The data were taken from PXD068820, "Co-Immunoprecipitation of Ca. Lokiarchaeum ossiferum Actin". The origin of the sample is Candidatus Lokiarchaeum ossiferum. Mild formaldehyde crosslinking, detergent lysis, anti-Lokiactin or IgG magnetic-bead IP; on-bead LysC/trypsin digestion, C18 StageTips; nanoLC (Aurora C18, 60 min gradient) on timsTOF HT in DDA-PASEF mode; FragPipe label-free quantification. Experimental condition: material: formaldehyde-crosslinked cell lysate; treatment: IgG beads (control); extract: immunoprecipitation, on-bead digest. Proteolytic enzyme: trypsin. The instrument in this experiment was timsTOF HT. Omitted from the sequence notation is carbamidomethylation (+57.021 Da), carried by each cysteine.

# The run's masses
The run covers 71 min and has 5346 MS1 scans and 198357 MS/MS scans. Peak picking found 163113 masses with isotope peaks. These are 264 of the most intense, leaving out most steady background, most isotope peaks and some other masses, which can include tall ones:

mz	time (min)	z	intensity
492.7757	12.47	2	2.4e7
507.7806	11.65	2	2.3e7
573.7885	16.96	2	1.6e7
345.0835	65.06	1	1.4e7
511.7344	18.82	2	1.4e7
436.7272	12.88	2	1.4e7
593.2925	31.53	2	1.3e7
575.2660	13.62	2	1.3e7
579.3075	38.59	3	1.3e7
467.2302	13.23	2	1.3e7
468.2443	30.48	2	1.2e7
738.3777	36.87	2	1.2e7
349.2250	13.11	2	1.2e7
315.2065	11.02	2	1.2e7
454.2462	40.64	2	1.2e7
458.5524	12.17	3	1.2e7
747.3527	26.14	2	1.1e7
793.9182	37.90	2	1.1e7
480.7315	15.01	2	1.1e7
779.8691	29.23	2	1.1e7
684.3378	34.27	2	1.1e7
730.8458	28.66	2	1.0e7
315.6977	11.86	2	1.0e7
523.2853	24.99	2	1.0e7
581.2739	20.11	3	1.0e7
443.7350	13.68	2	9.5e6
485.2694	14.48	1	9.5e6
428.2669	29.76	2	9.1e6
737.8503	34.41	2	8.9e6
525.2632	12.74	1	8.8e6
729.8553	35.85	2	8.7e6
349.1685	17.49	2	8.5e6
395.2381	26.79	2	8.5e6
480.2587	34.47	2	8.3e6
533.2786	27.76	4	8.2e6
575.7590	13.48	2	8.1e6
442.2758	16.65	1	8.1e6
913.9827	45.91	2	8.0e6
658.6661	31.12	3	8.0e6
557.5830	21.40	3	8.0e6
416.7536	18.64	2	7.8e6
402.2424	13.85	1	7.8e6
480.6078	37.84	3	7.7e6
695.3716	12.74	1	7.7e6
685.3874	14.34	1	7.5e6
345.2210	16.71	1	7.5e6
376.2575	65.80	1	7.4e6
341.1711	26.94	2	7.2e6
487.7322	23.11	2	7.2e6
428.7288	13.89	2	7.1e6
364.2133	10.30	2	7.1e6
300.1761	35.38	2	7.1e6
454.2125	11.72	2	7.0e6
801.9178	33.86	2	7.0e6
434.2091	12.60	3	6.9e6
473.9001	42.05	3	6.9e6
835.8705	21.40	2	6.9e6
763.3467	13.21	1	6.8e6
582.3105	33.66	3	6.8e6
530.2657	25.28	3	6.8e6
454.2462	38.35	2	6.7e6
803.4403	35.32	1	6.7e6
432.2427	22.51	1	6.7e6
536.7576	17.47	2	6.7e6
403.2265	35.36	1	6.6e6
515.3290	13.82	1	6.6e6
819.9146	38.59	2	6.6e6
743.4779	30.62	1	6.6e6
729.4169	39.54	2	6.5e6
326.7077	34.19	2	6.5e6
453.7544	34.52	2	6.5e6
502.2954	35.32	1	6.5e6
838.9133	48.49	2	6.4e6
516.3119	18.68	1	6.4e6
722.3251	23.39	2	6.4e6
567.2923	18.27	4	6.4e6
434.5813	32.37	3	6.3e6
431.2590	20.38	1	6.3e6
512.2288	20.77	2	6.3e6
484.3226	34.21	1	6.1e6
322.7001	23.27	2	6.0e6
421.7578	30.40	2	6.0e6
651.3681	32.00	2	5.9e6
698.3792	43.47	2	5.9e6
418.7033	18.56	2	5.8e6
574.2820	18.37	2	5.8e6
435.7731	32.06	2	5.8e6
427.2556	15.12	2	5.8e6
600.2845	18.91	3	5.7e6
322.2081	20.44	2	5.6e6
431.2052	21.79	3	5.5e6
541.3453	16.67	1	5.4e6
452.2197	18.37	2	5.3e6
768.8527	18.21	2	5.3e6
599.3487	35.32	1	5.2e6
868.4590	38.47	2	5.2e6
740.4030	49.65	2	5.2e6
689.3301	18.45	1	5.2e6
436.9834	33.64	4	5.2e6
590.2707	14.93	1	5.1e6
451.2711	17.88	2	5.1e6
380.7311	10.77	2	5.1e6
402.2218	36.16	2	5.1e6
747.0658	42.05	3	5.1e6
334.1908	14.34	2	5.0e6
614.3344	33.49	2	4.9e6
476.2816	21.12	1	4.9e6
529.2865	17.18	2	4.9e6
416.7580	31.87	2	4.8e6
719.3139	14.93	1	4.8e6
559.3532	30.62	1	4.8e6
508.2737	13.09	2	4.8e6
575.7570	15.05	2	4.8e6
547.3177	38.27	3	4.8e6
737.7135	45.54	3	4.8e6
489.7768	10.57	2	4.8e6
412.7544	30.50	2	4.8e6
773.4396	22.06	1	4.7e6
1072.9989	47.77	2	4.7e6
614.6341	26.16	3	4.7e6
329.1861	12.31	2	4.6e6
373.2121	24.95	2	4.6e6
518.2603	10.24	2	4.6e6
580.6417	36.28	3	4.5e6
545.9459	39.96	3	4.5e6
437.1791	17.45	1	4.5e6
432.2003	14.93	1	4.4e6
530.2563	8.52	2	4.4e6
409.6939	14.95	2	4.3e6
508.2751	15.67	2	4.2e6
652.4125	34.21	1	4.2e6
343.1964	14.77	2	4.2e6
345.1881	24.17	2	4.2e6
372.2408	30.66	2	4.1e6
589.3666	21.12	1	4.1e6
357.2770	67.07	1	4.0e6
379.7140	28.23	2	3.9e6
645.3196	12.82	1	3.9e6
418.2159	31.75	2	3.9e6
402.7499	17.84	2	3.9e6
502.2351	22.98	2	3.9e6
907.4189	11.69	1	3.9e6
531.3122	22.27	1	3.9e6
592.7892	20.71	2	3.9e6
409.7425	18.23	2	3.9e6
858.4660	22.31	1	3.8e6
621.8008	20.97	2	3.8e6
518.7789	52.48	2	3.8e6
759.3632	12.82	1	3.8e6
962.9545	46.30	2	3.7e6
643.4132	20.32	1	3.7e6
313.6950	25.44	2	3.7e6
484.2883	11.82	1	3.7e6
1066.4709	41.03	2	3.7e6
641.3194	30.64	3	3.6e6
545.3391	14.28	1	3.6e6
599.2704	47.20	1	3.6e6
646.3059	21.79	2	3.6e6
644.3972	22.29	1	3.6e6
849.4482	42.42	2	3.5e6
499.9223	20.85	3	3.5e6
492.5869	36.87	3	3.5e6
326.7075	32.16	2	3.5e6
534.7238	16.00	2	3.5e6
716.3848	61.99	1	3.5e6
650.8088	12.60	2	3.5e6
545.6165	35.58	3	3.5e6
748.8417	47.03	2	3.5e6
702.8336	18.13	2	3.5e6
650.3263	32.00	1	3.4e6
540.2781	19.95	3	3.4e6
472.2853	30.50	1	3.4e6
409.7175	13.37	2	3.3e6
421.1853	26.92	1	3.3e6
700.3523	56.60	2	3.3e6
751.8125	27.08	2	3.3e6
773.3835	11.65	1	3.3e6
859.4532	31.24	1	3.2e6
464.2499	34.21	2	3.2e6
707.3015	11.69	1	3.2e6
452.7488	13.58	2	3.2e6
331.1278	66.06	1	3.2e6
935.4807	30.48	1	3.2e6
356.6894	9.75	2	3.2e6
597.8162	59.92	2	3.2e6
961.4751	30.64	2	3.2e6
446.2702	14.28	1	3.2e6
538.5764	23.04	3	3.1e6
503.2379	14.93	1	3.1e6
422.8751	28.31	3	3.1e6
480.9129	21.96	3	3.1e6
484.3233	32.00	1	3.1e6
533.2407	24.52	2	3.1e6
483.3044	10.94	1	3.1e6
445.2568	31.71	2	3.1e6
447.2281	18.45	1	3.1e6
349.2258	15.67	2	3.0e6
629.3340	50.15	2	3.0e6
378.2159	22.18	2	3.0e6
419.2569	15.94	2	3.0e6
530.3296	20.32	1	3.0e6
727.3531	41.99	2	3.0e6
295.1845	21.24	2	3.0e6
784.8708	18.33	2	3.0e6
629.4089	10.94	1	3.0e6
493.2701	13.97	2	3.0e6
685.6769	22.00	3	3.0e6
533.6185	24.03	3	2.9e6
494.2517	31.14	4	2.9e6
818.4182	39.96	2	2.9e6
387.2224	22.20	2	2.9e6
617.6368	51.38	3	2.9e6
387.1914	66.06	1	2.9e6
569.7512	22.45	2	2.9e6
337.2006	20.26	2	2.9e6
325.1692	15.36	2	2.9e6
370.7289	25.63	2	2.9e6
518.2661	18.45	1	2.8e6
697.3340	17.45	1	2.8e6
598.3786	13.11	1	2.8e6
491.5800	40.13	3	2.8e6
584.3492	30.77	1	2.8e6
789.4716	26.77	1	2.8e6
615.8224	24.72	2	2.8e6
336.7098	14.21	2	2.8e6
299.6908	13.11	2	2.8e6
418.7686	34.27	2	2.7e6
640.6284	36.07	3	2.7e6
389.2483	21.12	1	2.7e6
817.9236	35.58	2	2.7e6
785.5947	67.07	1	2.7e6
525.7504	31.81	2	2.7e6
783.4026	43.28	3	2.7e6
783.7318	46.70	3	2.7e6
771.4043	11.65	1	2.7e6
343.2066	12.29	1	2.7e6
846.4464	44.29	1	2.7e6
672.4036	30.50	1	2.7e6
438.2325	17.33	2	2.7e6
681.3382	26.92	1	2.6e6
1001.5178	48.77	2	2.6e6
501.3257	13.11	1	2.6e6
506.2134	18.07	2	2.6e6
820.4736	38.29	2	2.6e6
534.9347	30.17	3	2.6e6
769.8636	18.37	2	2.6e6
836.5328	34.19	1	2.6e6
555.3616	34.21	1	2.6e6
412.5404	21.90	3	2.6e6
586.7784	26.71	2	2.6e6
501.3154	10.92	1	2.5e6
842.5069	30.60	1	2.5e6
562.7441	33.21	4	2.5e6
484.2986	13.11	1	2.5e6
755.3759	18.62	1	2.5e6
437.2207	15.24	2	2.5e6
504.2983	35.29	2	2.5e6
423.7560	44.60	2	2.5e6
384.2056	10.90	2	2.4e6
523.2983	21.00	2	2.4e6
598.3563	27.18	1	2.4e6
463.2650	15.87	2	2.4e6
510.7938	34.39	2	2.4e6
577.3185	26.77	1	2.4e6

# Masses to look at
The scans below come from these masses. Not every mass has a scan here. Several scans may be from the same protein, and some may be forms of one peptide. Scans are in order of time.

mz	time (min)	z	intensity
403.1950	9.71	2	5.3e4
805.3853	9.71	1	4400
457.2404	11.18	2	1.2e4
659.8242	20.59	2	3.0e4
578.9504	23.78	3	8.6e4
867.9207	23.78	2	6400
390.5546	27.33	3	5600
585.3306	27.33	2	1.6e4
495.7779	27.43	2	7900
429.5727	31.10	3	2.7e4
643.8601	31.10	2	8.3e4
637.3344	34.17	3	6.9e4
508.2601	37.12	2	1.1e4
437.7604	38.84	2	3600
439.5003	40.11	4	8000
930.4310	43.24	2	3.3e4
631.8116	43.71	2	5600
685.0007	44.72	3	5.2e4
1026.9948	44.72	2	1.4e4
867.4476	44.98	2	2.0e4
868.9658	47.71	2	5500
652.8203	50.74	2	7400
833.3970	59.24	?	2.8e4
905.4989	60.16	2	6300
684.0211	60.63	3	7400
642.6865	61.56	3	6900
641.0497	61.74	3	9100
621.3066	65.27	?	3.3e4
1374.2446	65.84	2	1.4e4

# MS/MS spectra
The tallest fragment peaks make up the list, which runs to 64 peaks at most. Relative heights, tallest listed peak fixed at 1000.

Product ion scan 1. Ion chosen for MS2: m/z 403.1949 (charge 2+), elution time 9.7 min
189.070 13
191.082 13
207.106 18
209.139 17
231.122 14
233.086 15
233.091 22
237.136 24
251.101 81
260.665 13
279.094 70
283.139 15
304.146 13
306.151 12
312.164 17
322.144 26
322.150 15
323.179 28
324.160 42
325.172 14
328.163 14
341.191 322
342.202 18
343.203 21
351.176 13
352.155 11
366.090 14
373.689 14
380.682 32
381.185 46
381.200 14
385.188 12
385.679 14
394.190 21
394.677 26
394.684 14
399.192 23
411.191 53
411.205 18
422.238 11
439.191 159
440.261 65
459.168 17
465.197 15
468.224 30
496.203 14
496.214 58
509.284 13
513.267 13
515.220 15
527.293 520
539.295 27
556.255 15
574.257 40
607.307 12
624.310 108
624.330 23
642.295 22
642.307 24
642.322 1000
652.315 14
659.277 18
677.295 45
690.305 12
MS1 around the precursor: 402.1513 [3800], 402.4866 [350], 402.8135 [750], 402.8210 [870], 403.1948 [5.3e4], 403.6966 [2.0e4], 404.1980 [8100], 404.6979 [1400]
Annotated peaks: y3 +HGK at 341.191, y4 +V at 440.261, y5 +S at 527.293, y6 +D at 642.322, b2 +YD at 279.094, b4 +SV at 465.197, b6 +HG at 659.277, y5-H2O at 509.284, y6-H2O at 624.310, a2 at 251.101, p-H2O^2 at 394.190, p-NH3^2 at 394.684, internal VH-CO at 209.139, internal VH at 237.136, internal SVHG at 381.185, internal DSVH at 439.191
Likeliest peptide: YDSVHGK
Conf.: secure
Protein: glyceraldehyde-3-phosphate dehydrogenase (NAD(P)(+)) (phosphorylating) (NEF87_004364, A0ABY6HZS9)

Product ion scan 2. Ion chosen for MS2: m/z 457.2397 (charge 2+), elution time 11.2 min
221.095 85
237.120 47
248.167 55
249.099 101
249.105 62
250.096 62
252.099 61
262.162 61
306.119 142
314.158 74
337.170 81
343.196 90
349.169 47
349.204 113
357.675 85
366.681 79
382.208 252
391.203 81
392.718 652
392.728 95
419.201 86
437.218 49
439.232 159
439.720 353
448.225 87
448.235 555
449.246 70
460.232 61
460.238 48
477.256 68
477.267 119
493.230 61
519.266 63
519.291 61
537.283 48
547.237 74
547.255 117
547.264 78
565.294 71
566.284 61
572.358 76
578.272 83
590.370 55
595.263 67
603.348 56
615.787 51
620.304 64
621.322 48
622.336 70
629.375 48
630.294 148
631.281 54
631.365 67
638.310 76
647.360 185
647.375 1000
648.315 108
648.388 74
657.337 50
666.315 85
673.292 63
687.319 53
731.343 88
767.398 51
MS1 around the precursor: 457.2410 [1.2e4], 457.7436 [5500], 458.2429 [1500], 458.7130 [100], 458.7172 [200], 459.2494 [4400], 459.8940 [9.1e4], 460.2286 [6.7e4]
Annotated peaks: y3 +TTK at 349.204, y4 +Q at 477.267, y6 +GL at 647.375, y7^2 +H at 392.718, b4 at 437.218, b6 +QT at 666.315, y4-NH3 at 460.238, y7-NH3 at 767.398, b2-H2O at 249.099, b3-H2O at 306.119, b4-H2O at 419.201, b5-H2O at 547.264, b6-H2O at 648.315, p-H2O^2 at 448.235, internal LQT at 343.196
Likeliest peptide: EHGLQTTK
Conf.: secure
Protein: GTP-binding protein (NEF87_004817, A0ABY6I1S8)

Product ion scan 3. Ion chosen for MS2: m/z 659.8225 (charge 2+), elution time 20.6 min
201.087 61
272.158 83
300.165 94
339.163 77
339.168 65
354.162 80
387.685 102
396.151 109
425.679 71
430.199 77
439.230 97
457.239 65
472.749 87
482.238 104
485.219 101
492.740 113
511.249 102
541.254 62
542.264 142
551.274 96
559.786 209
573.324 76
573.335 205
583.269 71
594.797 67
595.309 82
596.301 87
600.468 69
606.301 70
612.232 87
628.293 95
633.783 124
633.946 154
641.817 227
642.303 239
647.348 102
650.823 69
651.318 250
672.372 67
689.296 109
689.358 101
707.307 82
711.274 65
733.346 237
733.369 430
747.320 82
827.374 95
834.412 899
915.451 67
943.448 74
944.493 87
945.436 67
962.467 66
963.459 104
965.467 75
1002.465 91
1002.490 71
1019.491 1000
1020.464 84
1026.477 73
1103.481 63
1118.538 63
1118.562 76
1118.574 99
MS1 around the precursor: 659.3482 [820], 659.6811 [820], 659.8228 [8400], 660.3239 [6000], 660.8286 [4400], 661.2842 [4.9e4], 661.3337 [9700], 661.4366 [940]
Annotated peaks: y5 at 573.335, y6 +C at 733.369, y7 +T at 834.412, y8 +Q at 962.467, y9 +G at 1019.491, y10 +V at 1118.562, y10^2 at 559.786, y11^2 +A at 595.309, b2 +EA at 201.087, y8-NH3 at 945.436, y9-NH3 at 1002.465, y10-NH3^2 at 551.274, b4-H2O at 339.168, b10-H2O at 1026.477, a3 at 272.158, p-H2O^2 at 650.823, p-NH3^2 at 651.318
Likeliest peptide: EAVGQTCANIQK
Conf.: secure
Protein: 50S ribosomal protein L6 (NEF87_003552, A0ABY6HUS0)

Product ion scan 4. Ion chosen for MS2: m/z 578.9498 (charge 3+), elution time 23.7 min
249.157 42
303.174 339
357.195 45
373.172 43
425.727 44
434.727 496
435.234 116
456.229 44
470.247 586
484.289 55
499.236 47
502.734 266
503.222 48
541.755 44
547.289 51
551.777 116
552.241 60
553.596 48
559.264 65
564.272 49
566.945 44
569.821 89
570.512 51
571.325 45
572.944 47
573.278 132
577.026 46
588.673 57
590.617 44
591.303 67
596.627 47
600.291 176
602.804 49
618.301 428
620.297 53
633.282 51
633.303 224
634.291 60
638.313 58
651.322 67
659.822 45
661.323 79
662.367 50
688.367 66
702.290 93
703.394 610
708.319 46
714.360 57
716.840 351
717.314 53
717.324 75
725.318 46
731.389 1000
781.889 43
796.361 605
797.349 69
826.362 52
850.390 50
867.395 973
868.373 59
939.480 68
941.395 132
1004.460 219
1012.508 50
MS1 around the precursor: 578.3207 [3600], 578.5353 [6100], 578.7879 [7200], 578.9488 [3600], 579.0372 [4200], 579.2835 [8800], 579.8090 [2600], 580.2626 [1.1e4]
Annotated peaks: y2 +QR at 303.174, y5 +TND at 633.303, y6 +Y at 796.361, y7 +A at 867.395, y8 +H at 1004.460, y8^2 at 502.734, y9^2 +I at 559.264, b6 at 618.301, b7 +I at 731.389, b8^2 +H at 434.727, b9 +A at 939.480, b9^2 at 470.247, b10^2 +Y at 551.777, b13^2 +TND at 716.840, y11-H2O^2 at 651.322, y12-NH3^2 at 717.324, b5-H2O at 499.236, b6-H2O at 600.291, b7-NH3 at 714.360, b7-H2O^2 at 357.195, b8-H2O^2 at 425.727, b13-NH3^2 at 708.319, a7 at 703.394, p-H2O^3 at 572.944, p-NH3^3 at 573.278
Likeliest peptide: RGAMTTIHAYTNDQR
Conf.: probable
Protein: glyceraldehyde-3-phosphate dehydrogenase (NAD(P)(+)) (phosphorylating) (NEF87_004364, A0ABY6HZS9)

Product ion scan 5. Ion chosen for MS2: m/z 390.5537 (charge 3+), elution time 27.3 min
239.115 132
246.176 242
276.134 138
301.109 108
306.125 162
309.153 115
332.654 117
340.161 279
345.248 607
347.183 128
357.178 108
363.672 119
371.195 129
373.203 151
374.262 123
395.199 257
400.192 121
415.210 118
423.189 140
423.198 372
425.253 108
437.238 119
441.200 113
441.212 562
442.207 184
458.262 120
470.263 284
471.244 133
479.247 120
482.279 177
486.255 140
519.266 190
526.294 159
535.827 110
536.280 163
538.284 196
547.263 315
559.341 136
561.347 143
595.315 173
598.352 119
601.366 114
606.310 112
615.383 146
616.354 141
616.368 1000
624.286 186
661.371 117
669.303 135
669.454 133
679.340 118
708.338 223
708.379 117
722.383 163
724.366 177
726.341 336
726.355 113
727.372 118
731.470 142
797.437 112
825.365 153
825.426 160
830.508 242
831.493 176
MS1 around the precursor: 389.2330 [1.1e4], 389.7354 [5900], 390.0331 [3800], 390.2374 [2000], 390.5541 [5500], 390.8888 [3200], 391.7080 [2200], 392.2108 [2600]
Annotated peaks: y3 +VVK at 345.248, y5 +DV at 559.341, y6 +G at 616.368, y8 +TI at 830.508, b3 +TTH at 340.161, b4 +T at 441.212, b7 +IGD at 726.341, b7^2 at 363.672, b8 +V at 825.426, y6-H2O at 598.352, y10-NH3^2 at 526.294, b4-H2O at 423.198, b5-H2O at 536.280, b7-H2O at 708.338, internal GDVV at 371.195
Likeliest peptide: TTHTIGDVVVK
Conf.: secure
Protein: 50S ribosomal protein L6 (NEF87_003552, A0ABY6HUS0)

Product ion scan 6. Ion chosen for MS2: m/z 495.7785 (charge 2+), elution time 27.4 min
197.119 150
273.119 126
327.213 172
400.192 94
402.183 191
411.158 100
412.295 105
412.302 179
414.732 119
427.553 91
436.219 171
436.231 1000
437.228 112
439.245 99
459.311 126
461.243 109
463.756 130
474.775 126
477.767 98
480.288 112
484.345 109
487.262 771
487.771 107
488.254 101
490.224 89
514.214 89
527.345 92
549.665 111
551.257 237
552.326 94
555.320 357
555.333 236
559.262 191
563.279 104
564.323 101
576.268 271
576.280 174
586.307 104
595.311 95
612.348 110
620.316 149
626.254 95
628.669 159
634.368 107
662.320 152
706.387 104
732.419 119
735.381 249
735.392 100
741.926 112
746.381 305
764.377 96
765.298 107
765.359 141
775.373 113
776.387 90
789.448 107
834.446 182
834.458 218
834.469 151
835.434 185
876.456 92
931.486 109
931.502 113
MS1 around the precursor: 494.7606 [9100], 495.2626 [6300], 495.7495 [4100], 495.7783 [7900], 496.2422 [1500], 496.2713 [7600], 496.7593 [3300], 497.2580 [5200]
Annotated peaks: y4 at 436.231, y5 +N(deam) at 551.257, y7 +AI at 735.381, y8 +V at 834.446, b3 +RVA at 327.213, b5 +IN(deam) at 555.320, b6 +G at 612.348, b6-NH3 at 595.311, p-NH3^2 at 487.262
Likeliest peptide: RVAIN(deam)GFGR
Conf.: secure
Protein: glyceraldehyde-3-phosphate dehydrogenase (NAD(P)(+)) (phosphorylating) (NEF87_004364, A0ABY6HZS9)

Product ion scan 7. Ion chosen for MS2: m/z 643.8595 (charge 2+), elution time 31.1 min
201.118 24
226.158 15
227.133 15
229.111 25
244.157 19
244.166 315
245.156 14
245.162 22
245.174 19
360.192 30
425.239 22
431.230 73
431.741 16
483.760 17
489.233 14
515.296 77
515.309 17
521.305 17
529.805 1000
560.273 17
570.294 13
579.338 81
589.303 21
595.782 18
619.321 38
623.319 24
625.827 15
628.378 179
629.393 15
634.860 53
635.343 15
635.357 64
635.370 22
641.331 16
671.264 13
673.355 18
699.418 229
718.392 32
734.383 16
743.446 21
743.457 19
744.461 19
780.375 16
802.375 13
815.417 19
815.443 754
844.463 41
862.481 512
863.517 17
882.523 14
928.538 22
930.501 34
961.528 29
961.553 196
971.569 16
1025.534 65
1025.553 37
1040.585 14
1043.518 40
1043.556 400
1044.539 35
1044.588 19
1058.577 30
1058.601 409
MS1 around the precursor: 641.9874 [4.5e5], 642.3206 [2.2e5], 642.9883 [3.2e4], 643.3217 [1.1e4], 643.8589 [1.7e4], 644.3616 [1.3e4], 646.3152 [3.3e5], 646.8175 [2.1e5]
Annotated peaks: y2 +PK at 244.166, y4 +RD at 515.296, y5 +I at 628.378, y6 +A at 699.418, y7 +Y at 862.481, y7^2 at 431.741, y8 +V at 961.553, y9 +P at 1058.601, y9^2 at 529.805, y10^2 +V at 579.338, b4 at 425.239, b9 at 1043.556, y2-H2O at 226.158, y7-H2O at 844.463, y9-H2O at 1040.585, b5-H2O at 570.294, b6-H2O at 641.331, b9-H2O at 1025.534, p-H2O^2 at 634.860, p-NH3^2 at 635.343, internal PVY at 360.192, internal PVYA at 431.230, p-H2O^2 M+1 at 635.357
Likeliest peptide: EVPVYAIRDPK
Conf.: secure
Protein: glyceraldehyde-3-phosphate dehydrogenase (NAD(P)(+)) (phosphorylating) (NEF87_004364, A0ABY6HZS9)

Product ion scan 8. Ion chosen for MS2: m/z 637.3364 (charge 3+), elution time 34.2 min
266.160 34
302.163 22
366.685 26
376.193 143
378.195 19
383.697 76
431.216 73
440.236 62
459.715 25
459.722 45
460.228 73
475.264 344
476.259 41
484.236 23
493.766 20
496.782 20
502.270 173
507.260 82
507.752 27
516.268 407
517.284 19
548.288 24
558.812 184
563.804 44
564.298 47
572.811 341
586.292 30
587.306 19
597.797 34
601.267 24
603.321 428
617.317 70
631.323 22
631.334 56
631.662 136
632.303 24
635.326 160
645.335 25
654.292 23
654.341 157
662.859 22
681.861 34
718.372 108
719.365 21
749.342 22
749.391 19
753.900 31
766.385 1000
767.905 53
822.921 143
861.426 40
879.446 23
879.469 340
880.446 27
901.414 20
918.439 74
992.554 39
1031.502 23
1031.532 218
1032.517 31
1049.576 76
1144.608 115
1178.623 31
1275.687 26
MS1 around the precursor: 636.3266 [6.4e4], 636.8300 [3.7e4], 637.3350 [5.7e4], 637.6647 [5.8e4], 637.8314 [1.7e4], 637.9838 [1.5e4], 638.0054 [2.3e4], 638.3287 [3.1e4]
Annotated peaks: no assignments
Likeliest peptide: unassigned

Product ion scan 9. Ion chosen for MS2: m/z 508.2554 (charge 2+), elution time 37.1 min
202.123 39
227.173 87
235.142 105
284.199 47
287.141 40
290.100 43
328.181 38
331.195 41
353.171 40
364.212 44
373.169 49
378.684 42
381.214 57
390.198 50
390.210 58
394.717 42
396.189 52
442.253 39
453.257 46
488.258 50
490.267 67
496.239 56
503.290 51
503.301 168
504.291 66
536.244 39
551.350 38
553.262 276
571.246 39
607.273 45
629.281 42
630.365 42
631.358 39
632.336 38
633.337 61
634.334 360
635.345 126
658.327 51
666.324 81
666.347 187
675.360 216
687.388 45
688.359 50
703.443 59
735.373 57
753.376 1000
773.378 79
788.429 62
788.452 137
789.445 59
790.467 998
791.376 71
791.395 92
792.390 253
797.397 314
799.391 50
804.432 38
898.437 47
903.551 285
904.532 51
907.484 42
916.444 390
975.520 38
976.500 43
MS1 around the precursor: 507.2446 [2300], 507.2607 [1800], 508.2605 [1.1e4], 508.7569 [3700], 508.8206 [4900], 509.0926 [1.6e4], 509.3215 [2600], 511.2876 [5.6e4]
Annotated peaks: y3 +QSR at 390.210, y4 +I at 503.290, y5 +M at 634.334, y6 +Y at 797.397, y6-H2O^2 at 390.198
Likeliest peptide: AFYMIQSR
Conf.: probable
Protein: Uncharacterized protein (NEF87_003947, A0ABY6HZA1)

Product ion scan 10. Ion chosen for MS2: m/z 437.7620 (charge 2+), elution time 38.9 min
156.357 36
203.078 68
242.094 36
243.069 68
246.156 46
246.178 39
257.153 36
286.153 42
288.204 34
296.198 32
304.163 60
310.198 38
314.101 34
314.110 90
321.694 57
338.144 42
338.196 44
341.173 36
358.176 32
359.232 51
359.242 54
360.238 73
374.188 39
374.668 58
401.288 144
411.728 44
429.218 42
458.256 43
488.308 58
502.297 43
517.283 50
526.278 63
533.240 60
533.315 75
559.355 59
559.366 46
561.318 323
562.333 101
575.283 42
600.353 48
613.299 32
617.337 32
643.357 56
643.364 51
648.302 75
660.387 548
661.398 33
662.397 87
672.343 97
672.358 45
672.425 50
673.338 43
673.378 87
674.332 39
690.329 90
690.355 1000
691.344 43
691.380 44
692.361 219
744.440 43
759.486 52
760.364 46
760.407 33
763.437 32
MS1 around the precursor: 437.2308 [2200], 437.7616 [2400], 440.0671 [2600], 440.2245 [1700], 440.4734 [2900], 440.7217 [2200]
Annotated peaks: y2 +LR at 288.204, y3 +L at 401.288, y4 +C at 561.318, y5 +V at 660.387, y5-NH3 at 643.357, b3-H2O at 296.198
Likeliest peptide: TIVCLLR
Conf.: favoured
Protein: Leucine-rich repeat domain-containing protein (NEF87_000126, A0ABY6HJY5), if the peptide is right

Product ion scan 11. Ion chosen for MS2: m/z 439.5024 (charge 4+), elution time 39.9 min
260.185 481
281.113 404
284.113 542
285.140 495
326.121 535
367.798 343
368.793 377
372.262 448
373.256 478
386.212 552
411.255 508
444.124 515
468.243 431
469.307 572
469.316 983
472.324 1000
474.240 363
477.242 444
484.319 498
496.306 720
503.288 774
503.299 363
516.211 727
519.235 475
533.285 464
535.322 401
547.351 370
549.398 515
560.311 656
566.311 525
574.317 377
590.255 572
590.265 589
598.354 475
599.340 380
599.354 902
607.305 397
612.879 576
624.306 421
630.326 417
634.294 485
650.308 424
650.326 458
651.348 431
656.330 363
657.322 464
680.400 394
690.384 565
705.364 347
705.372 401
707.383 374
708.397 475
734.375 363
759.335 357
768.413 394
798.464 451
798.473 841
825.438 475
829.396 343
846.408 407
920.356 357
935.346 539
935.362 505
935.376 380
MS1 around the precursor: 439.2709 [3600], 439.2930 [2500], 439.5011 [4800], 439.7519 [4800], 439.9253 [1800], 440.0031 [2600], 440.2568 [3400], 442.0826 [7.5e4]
Annotated peaks: y3 +PKK at 372.262, y4 +P at 469.316, y5 +E at 598.354, y7 +TV at 798.473, y12^2 at 690.384, y6-NH3 at 680.400
Likeliest peptide: IVYSHFPITVEPPKK
Conf.: probable
Protein: 50S ribosomal protein L6 (NEF87_003552, A0ABY6HUS0)

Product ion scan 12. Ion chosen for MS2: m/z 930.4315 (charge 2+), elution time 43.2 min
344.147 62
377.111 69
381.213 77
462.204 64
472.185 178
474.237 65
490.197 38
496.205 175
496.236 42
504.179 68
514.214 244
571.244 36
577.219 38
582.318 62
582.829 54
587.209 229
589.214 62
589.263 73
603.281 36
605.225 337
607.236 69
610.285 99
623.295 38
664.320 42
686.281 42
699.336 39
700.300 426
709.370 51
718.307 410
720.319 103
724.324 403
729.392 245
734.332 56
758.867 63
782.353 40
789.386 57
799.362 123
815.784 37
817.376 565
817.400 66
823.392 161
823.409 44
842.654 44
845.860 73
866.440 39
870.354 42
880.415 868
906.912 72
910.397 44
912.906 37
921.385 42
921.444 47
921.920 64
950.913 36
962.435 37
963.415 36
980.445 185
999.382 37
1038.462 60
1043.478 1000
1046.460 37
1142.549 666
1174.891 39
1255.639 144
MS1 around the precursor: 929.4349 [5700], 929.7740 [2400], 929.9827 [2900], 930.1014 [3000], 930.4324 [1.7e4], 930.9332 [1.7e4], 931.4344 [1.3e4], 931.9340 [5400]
Annotated peaks: y3 +AYK at 381.213, y4 +D at 496.236, y5 +N at 610.285, y6 +N at 724.324, y7 +V at 823.392, y8 +G at 880.415, y9 +Y at 1043.478, y10 +V at 1142.549, y11 +I at 1255.639, y13^2 +CT at 758.867, b3 +DID at 344.147, b4 +C at 504.179, b5 +T at 605.225, b6 +I at 718.307, b7 +V at 817.376, b8 +Y at 980.445, b5-H2O at 587.209, b6-H2O at 700.300, b7-H2O at 799.362, b8-H2O at 962.435, a7 at 789.386, p-NH3^2 at 921.920, internal DCT at 377.111, internal CTIV at 474.237, internal IDCT at 490.197
Likeliest peptide: DIDCTIVYGVNNDAYK
Conf.: secure
Protein: glyceraldehyde-3-phosphate dehydrogenase (NAD(P)(+)) (phosphorylating) (NEF87_004364, A0ABY6HZS9)

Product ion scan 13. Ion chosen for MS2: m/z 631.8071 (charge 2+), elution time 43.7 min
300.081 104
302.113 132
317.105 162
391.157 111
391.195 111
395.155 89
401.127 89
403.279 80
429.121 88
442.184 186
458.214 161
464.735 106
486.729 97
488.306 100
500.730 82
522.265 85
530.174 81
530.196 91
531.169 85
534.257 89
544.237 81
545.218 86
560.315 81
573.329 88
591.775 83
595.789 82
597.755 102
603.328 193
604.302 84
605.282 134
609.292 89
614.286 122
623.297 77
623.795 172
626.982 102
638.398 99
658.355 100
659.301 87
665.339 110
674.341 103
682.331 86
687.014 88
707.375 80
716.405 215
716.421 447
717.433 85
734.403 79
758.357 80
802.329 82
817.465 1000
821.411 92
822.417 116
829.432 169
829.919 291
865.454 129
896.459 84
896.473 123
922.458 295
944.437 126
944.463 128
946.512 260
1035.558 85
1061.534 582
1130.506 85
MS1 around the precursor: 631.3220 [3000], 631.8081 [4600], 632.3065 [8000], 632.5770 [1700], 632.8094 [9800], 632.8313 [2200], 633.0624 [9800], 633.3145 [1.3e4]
Annotated peaks: y4 at 488.306, y5 +D at 603.328, y6 +L at 716.421, y7 +T at 817.465, y8 +E at 946.512, y9 +D at 1061.534, b3 +SND at 317.105, y9-H2O^2 at 522.265, b3-NH3 at 300.081, b4-NH3 at 429.121, b5-NH3 at 530.174, p-NH3^2 at 623.297
Likeliest peptide: SNDETLDDILK
Conf.: secure
Protein: Roadblock/LAMTOR2 domain-containing protein (NEF87_001343, A0ABY6HNG1)

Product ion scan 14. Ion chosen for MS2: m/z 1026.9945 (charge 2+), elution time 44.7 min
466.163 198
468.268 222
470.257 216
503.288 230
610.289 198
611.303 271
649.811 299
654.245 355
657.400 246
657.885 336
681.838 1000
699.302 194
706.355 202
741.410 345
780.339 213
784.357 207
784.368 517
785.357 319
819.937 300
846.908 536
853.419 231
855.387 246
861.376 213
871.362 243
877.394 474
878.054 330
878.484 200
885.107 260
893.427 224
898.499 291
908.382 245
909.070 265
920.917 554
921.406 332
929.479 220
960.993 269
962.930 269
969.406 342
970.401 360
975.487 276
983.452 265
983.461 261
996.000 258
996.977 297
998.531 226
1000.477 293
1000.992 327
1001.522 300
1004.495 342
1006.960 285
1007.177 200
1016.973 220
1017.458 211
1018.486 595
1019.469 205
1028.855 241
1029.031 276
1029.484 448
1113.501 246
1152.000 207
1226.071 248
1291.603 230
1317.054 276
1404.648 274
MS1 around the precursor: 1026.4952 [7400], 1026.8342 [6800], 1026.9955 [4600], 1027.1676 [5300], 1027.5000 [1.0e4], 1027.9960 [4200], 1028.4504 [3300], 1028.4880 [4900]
Annotated peaks: y4 at 503.288, y6 +TH at 741.410, y8 +SF at 975.487, y12 at 1404.648, y13^2 +Y at 784.357, y14^2 +W at 877.394, y15^2 +S at 920.917, b4-H2O at 468.268, b7-NH3 at 861.376, p-NH3^2 at 1018.486
Likeliest peptide: VLSWYDNEASFTHQSIR
Conf.: probable
Protein: glyceraldehyde-3-phosphate dehydrogenase (NAD(P)(+)) (phosphorylating) (NEF87_004364, A0ABY6HZS9)

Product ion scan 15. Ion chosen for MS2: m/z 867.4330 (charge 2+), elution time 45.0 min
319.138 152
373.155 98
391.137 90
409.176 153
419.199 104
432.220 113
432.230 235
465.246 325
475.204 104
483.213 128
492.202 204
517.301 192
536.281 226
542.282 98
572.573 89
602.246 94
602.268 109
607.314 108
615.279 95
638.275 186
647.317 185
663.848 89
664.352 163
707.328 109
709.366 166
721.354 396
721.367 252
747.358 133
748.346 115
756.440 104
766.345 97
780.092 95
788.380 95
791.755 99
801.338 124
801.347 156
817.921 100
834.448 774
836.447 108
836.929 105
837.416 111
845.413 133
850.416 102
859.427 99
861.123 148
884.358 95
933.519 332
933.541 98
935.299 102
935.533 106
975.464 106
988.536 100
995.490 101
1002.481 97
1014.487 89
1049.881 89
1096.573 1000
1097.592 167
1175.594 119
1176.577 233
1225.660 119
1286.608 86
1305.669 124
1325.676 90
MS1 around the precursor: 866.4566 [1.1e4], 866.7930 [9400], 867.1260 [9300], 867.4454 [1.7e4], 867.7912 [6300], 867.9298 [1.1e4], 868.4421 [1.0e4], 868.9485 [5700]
Annotated peaks: y5 at 465.246, y6 +A at 536.281, y7 +A at 607.314, y8 +N at 721.367, y9 +I at 834.448, y10 +V at 933.519, y11 +Y at 1096.573, y13 +TQ at 1325.676, y15^2 +YS at 788.380, b4 at 409.176, b6 +TQ at 638.275, b7 +Y at 801.338, b5-H2O at 492.202, b9-H2O at 995.490, internal GGFG at 319.138
Likeliest peptide: GTYSTQYVINAAGGFGK
Conf.: secure
Protein: D-amino acid dehydrogenase (NEF87_004804, A0ABY6HYB0)

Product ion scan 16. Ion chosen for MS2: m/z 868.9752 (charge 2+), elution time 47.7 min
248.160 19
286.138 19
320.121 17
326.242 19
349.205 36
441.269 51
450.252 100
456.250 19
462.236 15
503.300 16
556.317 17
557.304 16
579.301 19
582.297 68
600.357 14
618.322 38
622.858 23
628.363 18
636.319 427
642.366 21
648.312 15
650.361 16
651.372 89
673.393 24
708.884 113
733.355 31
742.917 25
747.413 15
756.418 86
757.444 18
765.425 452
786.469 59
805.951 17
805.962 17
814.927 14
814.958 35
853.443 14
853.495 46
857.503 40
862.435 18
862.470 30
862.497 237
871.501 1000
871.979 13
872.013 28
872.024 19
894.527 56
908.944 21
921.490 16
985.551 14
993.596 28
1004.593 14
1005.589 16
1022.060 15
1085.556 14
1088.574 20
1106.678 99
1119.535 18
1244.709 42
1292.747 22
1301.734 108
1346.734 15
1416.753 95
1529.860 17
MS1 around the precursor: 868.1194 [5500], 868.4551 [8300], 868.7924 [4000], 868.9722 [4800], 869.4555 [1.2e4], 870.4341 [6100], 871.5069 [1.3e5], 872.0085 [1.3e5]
Annotated peaks: y6 at 582.297, y10 at 1004.593, y13 +NLD at 1346.734, b5 at 618.322, b6 +D at 733.355, y10 M+1 at 1005.589
Likeliest peptide: NYINLDPVIIPHSGGK
Conf.: probable
Protein: 30S ribosomal protein S7 (NEF87_001569, A0ABY6HS41)

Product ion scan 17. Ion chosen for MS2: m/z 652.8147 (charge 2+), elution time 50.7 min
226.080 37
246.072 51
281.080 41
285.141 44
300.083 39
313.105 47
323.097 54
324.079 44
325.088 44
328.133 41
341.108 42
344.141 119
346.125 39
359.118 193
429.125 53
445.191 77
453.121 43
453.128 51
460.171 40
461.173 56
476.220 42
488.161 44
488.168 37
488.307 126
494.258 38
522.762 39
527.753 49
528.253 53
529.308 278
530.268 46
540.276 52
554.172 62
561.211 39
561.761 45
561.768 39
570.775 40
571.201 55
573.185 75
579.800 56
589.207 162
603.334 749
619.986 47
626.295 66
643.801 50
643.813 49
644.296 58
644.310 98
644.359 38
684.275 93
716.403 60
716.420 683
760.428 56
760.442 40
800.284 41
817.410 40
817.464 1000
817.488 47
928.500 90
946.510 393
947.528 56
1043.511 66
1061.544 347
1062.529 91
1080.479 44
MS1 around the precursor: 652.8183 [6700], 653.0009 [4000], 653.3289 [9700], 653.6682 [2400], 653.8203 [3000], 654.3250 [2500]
Relative to scan 13, the neutral mass is about 42.02 Da heavier. The peaks in common include that scan's y4, y5, y6, y7, y8 and y9. Shifted by that mass: that scan's b3 to 359.118.
Annotated peaks: y4 at 488.307, y5 +D at 603.334, y6 +L at 716.420, y7 +T at 817.464, y8 +E at 946.510, y9 +D at 1061.544, b3 +(ac)-SND at 359.118, b4 +E at 488.161, b5 +T at 589.207, y8-H2O at 928.500, y9-NH3^2 at 522.762, b2-H2O at 226.080, b3-H2O at 341.108, b5-H2O at 571.201, b6-H2O at 684.275, b7-NH3 at 800.284, a5 at 561.211, p-H2O^2 at 643.813, p-NH3^2 at 644.296, internal LDD at 344.141, internal DET at 346.125, internal TLDD at 445.191
Likeliest peptide: (ac)-SNDETLDDILK
Conf.: secure
Protein: Roadblock/LAMTOR2 domain-containing protein (NEF87_001343, A0ABY6HNG1)

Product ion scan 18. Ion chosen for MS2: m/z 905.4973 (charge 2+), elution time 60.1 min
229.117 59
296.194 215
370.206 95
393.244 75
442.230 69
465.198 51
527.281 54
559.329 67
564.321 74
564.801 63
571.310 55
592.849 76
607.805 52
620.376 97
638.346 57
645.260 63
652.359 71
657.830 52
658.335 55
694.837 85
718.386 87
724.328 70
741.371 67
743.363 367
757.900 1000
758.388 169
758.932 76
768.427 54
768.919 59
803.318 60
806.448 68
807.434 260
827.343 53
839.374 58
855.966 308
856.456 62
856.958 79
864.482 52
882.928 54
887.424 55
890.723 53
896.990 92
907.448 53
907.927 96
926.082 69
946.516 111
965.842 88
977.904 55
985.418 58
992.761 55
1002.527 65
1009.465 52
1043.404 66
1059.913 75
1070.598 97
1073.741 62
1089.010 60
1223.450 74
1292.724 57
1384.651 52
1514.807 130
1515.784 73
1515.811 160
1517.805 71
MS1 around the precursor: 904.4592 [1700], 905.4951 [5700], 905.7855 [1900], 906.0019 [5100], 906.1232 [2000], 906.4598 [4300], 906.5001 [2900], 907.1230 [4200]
Annotated peaks: y6 at 718.386, y8 +DL at 946.516, y14 at 1514.807, y14^2 at 757.900, y15^2 +V at 807.434, y16^2 +P at 855.966, b3 +VPV at 296.194, b4 +P at 393.244, b9 at 864.482, b13 at 1292.724, y10-NH3^2 at 571.310, p-NH3^2 at 896.990, y14 M+1 at 1515.811
Likeliest peptide: VPVPDGSLVDLTVELEK
Conf.: favoured
Protein: glyceraldehyde-3-phosphate dehydrogenase (NAD(P)(+)) (phosphorylating) (NEF87_004364, A0ABY6HZS9), if the peptide is right

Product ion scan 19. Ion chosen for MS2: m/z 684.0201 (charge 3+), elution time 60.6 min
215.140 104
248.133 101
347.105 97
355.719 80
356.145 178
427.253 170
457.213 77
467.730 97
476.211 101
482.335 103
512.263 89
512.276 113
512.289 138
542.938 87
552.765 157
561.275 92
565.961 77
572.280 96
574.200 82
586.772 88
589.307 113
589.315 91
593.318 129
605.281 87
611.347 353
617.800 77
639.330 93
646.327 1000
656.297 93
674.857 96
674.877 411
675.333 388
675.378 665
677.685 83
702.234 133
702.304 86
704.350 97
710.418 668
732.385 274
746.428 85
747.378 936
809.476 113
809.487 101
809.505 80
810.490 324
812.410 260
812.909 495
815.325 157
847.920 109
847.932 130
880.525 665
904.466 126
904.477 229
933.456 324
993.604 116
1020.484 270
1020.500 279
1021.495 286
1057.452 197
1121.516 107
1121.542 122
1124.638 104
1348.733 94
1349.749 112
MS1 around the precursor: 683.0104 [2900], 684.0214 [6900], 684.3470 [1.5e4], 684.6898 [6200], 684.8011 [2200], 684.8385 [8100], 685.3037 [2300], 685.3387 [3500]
Annotated peaks: y4 at 512.289, y5 +V at 611.347, y6 +V at 710.418, y6^2 at 355.719, y7 +V at 809.487, y8 +A at 880.525, y9 +I at 993.604, y12 +PEE at 1348.733, y12^2 at 674.877, y13^2 +D at 732.385, y14^2 +C at 812.410, y15^2 +A at 847.920, y16^2 +L at 904.466, b4 at 427.253, b6 +CD at 702.304, b9 +PEE at 1057.452, y4-NH3^2 at 248.133, a2 at 215.140, internal PEE at 356.145, internal PEEIAV at 639.330, y12^2 M+1 at 675.378, y14^2 M+1 at 812.909
Likeliest peptide: ELLACDPEEIAVVVLHDK
Conf.: secure
Protein: Xanthine phosphoribosyltransferase (NEF87_002269, A0ABY6HR51)
Likely interfering peptide: VFTSWTGGGAAASR, charge 2, m/z 684.34; its peaks: y7 at 589.307, y8 at 646.327, y9 at 747.378, y10 at 933.456, y11 at 1020.484

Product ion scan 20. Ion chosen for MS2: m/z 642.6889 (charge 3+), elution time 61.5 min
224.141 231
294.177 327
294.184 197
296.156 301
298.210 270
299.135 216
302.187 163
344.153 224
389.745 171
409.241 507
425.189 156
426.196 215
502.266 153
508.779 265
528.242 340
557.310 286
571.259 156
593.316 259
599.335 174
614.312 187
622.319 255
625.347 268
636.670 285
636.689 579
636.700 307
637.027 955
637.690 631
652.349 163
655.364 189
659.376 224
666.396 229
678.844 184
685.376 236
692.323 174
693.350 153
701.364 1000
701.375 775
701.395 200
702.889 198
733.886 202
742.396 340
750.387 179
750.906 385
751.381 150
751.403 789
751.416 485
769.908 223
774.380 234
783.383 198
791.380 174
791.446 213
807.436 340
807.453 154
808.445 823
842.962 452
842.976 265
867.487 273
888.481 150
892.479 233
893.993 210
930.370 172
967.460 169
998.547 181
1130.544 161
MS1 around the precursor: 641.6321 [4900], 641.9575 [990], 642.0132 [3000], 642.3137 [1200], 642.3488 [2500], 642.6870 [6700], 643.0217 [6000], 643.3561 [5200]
Annotated peaks: y2 +FK at 294.184, y5 +LNM at 652.349, y6 +V at 751.416, y7 +H at 888.481, y12^2 at 701.364, y13^2 +V at 750.906, y14^2 +L at 807.453, y15^2 +A at 842.962, y13-NH3^2 at 742.396, b2-H2O at 224.141, b3-NH3 at 296.156, b4-NH3 at 409.241, b15-NH3^2 at 808.445, p-H2O^3 at 636.689, p-NH3^3 at 637.027
Likeliest peptide: QIALVGTLQNHVLNMFK
Conf.: secure
Protein: 50S ribosomal protein L6 (NEF87_003552, A0ABY6HUS0)

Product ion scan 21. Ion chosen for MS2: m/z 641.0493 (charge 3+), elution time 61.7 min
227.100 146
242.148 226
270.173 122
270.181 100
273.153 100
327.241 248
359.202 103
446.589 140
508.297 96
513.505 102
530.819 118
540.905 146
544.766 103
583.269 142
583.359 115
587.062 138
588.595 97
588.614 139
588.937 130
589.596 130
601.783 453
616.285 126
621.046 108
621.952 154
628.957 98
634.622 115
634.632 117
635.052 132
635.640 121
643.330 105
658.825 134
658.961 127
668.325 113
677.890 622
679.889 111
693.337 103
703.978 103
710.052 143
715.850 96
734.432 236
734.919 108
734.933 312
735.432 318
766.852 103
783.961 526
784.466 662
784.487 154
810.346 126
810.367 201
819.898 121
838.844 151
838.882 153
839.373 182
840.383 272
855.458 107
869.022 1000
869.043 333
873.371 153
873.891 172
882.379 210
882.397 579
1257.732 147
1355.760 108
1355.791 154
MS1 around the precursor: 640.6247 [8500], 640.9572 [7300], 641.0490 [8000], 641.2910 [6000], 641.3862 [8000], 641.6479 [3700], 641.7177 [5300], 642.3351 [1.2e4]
Annotated peaks: y10^2 at 508.297, y12 +EL at 1257.732, y13^2 +P at 677.890, y14^2 +I at 734.432, y15^2 +V at 783.961, y17^2 +GL at 869.022, b3 +AIG at 242.148, p-H2O^3 at 635.052, internal GLV at 270.181, y14^2 M+1 at 734.933, y14^2 M+2 at 735.432, y15^2 M+1 at 784.466
Likeliest peptide: AIGLVIPELAGKLDGISVR
Conf.: probable
Protein: glyceraldehyde-3-phosphate dehydrogenase (NAD(P)(+)) (phosphorylating) (NEF87_004364, A0ABY6HZS9)

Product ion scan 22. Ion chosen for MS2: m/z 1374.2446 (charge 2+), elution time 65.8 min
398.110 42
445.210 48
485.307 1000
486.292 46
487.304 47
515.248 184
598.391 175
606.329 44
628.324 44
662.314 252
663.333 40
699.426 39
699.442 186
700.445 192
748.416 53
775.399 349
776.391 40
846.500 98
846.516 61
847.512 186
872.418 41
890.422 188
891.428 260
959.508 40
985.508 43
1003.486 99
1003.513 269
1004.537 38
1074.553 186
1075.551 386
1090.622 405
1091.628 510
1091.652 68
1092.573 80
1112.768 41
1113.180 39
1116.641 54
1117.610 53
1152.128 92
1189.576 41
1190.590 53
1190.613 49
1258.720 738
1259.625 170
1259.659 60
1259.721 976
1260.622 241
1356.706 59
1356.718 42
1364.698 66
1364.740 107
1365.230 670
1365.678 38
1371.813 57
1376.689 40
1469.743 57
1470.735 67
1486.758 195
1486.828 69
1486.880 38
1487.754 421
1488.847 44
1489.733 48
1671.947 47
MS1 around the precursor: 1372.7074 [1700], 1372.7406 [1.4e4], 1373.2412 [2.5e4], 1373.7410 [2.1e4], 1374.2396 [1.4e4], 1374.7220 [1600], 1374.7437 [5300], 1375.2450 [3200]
Annotated peaks: no assignments
Likeliest peptide: no confident match

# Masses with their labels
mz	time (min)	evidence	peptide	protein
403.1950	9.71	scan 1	YDSVHGK	glyceraldehyde-3-phosphate dehydrogenase (NAD(P)(+)) (phosphorylating) (A0ABY6HZS9)
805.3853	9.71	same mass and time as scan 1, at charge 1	YDSVHGK	glyceraldehyde-3-phosphate dehydrogenase (NAD(P)(+)) (phosphorylating) (A0ABY6HZS9)
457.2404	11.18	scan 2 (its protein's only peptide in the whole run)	EHGLQTTK	GTP-binding protein (A0ABY6I1S8) (rests on one peptide)
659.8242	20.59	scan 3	EAVGQTCANIQK	50S ribosomal protein L6 (A0ABY6HUS0)
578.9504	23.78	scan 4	RGAMTTIHAYTNDQR	glyceraldehyde-3-phosphate dehydrogenase (NAD(P)(+)) (phosphorylating) (A0ABY6HZS9)
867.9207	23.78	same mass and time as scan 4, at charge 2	RGAMTTIHAYTNDQR	glyceraldehyde-3-phosphate dehydrogenase (NAD(P)(+)) (phosphorylating) (A0ABY6HZS9)
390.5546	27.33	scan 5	TTHTIGDVVVK	50S ribosomal protein L6 (A0ABY6HUS0)
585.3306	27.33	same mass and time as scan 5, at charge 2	TTHTIGDVVVK	50S ribosomal protein L6 (A0ABY6HUS0)
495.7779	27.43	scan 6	RVAIN(deam)GFGR	glyceraldehyde-3-phosphate dehydrogenase (NAD(P)(+)) (phosphorylating) (A0ABY6HZS9)
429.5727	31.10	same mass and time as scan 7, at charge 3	EVPVYAIRDPK	glyceraldehyde-3-phosphate dehydrogenase (NAD(P)(+)) (phosphorylating) (A0ABY6HZS9)
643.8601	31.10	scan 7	EVPVYAIRDPK	glyceraldehyde-3-phosphate dehydrogenase (NAD(P)(+)) (phosphorylating) (A0ABY6HZS9)
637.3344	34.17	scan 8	unlabelled	-
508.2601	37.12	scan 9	AFYMIQSR	Uncharacterized protein (A0ABY6HZA1)
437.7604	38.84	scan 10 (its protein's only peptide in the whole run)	TIVCLLR (uncertain)	Leucine-rich repeat domain-containing protein (A0ABY6HJY5), if the peptide is right (rests on one peptide)
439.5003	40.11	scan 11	IVYSHFPITVEPPKK	50S ribosomal protein L6 (A0ABY6HUS0)
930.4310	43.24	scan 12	DIDCTIVYGVNNDAYK	glyceraldehyde-3-phosphate dehydrogenase (NAD(P)(+)) (phosphorylating) (A0ABY6HZS9)
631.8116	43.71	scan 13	SNDETLDDILK	Roadblock/LAMTOR2 domain-containing protein (A0ABY6HNG1)
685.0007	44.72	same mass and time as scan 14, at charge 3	VLSWYDNEASFTHQSIR	glyceraldehyde-3-phosphate dehydrogenase (NAD(P)(+)) (phosphorylating) (A0ABY6HZS9)
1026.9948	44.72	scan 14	VLSWYDNEASFTHQSIR	glyceraldehyde-3-phosphate dehydrogenase (NAD(P)(+)) (phosphorylating) (A0ABY6HZS9)
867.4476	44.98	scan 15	GTYSTQYVINAAGGFGK	D-amino acid dehydrogenase (A0ABY6HYB0)
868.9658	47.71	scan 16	NYINLDPVIIPHSGGK	30S ribosomal protein S7 (A0ABY6HS41)
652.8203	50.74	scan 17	(ac)-SNDETLDDILK	Roadblock/LAMTOR2 domain-containing protein (A0ABY6HNG1)
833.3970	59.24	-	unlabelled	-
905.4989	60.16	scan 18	VPVPDGSLVDLTVELEK (uncertain)	glyceraldehyde-3-phosphate dehydrogenase (NAD(P)(+)) (phosphorylating) (A0ABY6HZS9), if the peptide is right
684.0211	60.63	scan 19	ELLACDPEEIAVVVLHDK	Xanthine phosphoribosyltransferase (A0ABY6HR51)
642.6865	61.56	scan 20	QIALVGTLQNHVLNMFK	50S ribosomal protein L6 (A0ABY6HUS0)
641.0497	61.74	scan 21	AIGLVIPELAGKLDGISVR	glyceraldehyde-3-phosphate dehydrogenase (NAD(P)(+)) (phosphorylating) (A0ABY6HZS9)
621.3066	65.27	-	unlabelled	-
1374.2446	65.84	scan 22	unlabelled	-

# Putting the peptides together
- Scans 1, 4, 6, 7, 12, 14 and 21: 7 peptides of glyceraldehyde-3-phosphate dehydrogenase (NAD(P)(+)) (phosphorylating) (NEF87_004364, A0ABY6HZS9). These scans cover residues 4-12, 47-53, 71-81, 127-142, 174-188, 217-235 and 311-327 of its 332 residues. Scan 18 may belong here too.
- Scans 3, 5, 11 and 20: 4 peptides of 50S ribosomal protein L6 (NEF87_003552, A0ABY6HUS0). These scans cover residues 66-82, 94-108, 126-136 and 150-161 of its 193 residues.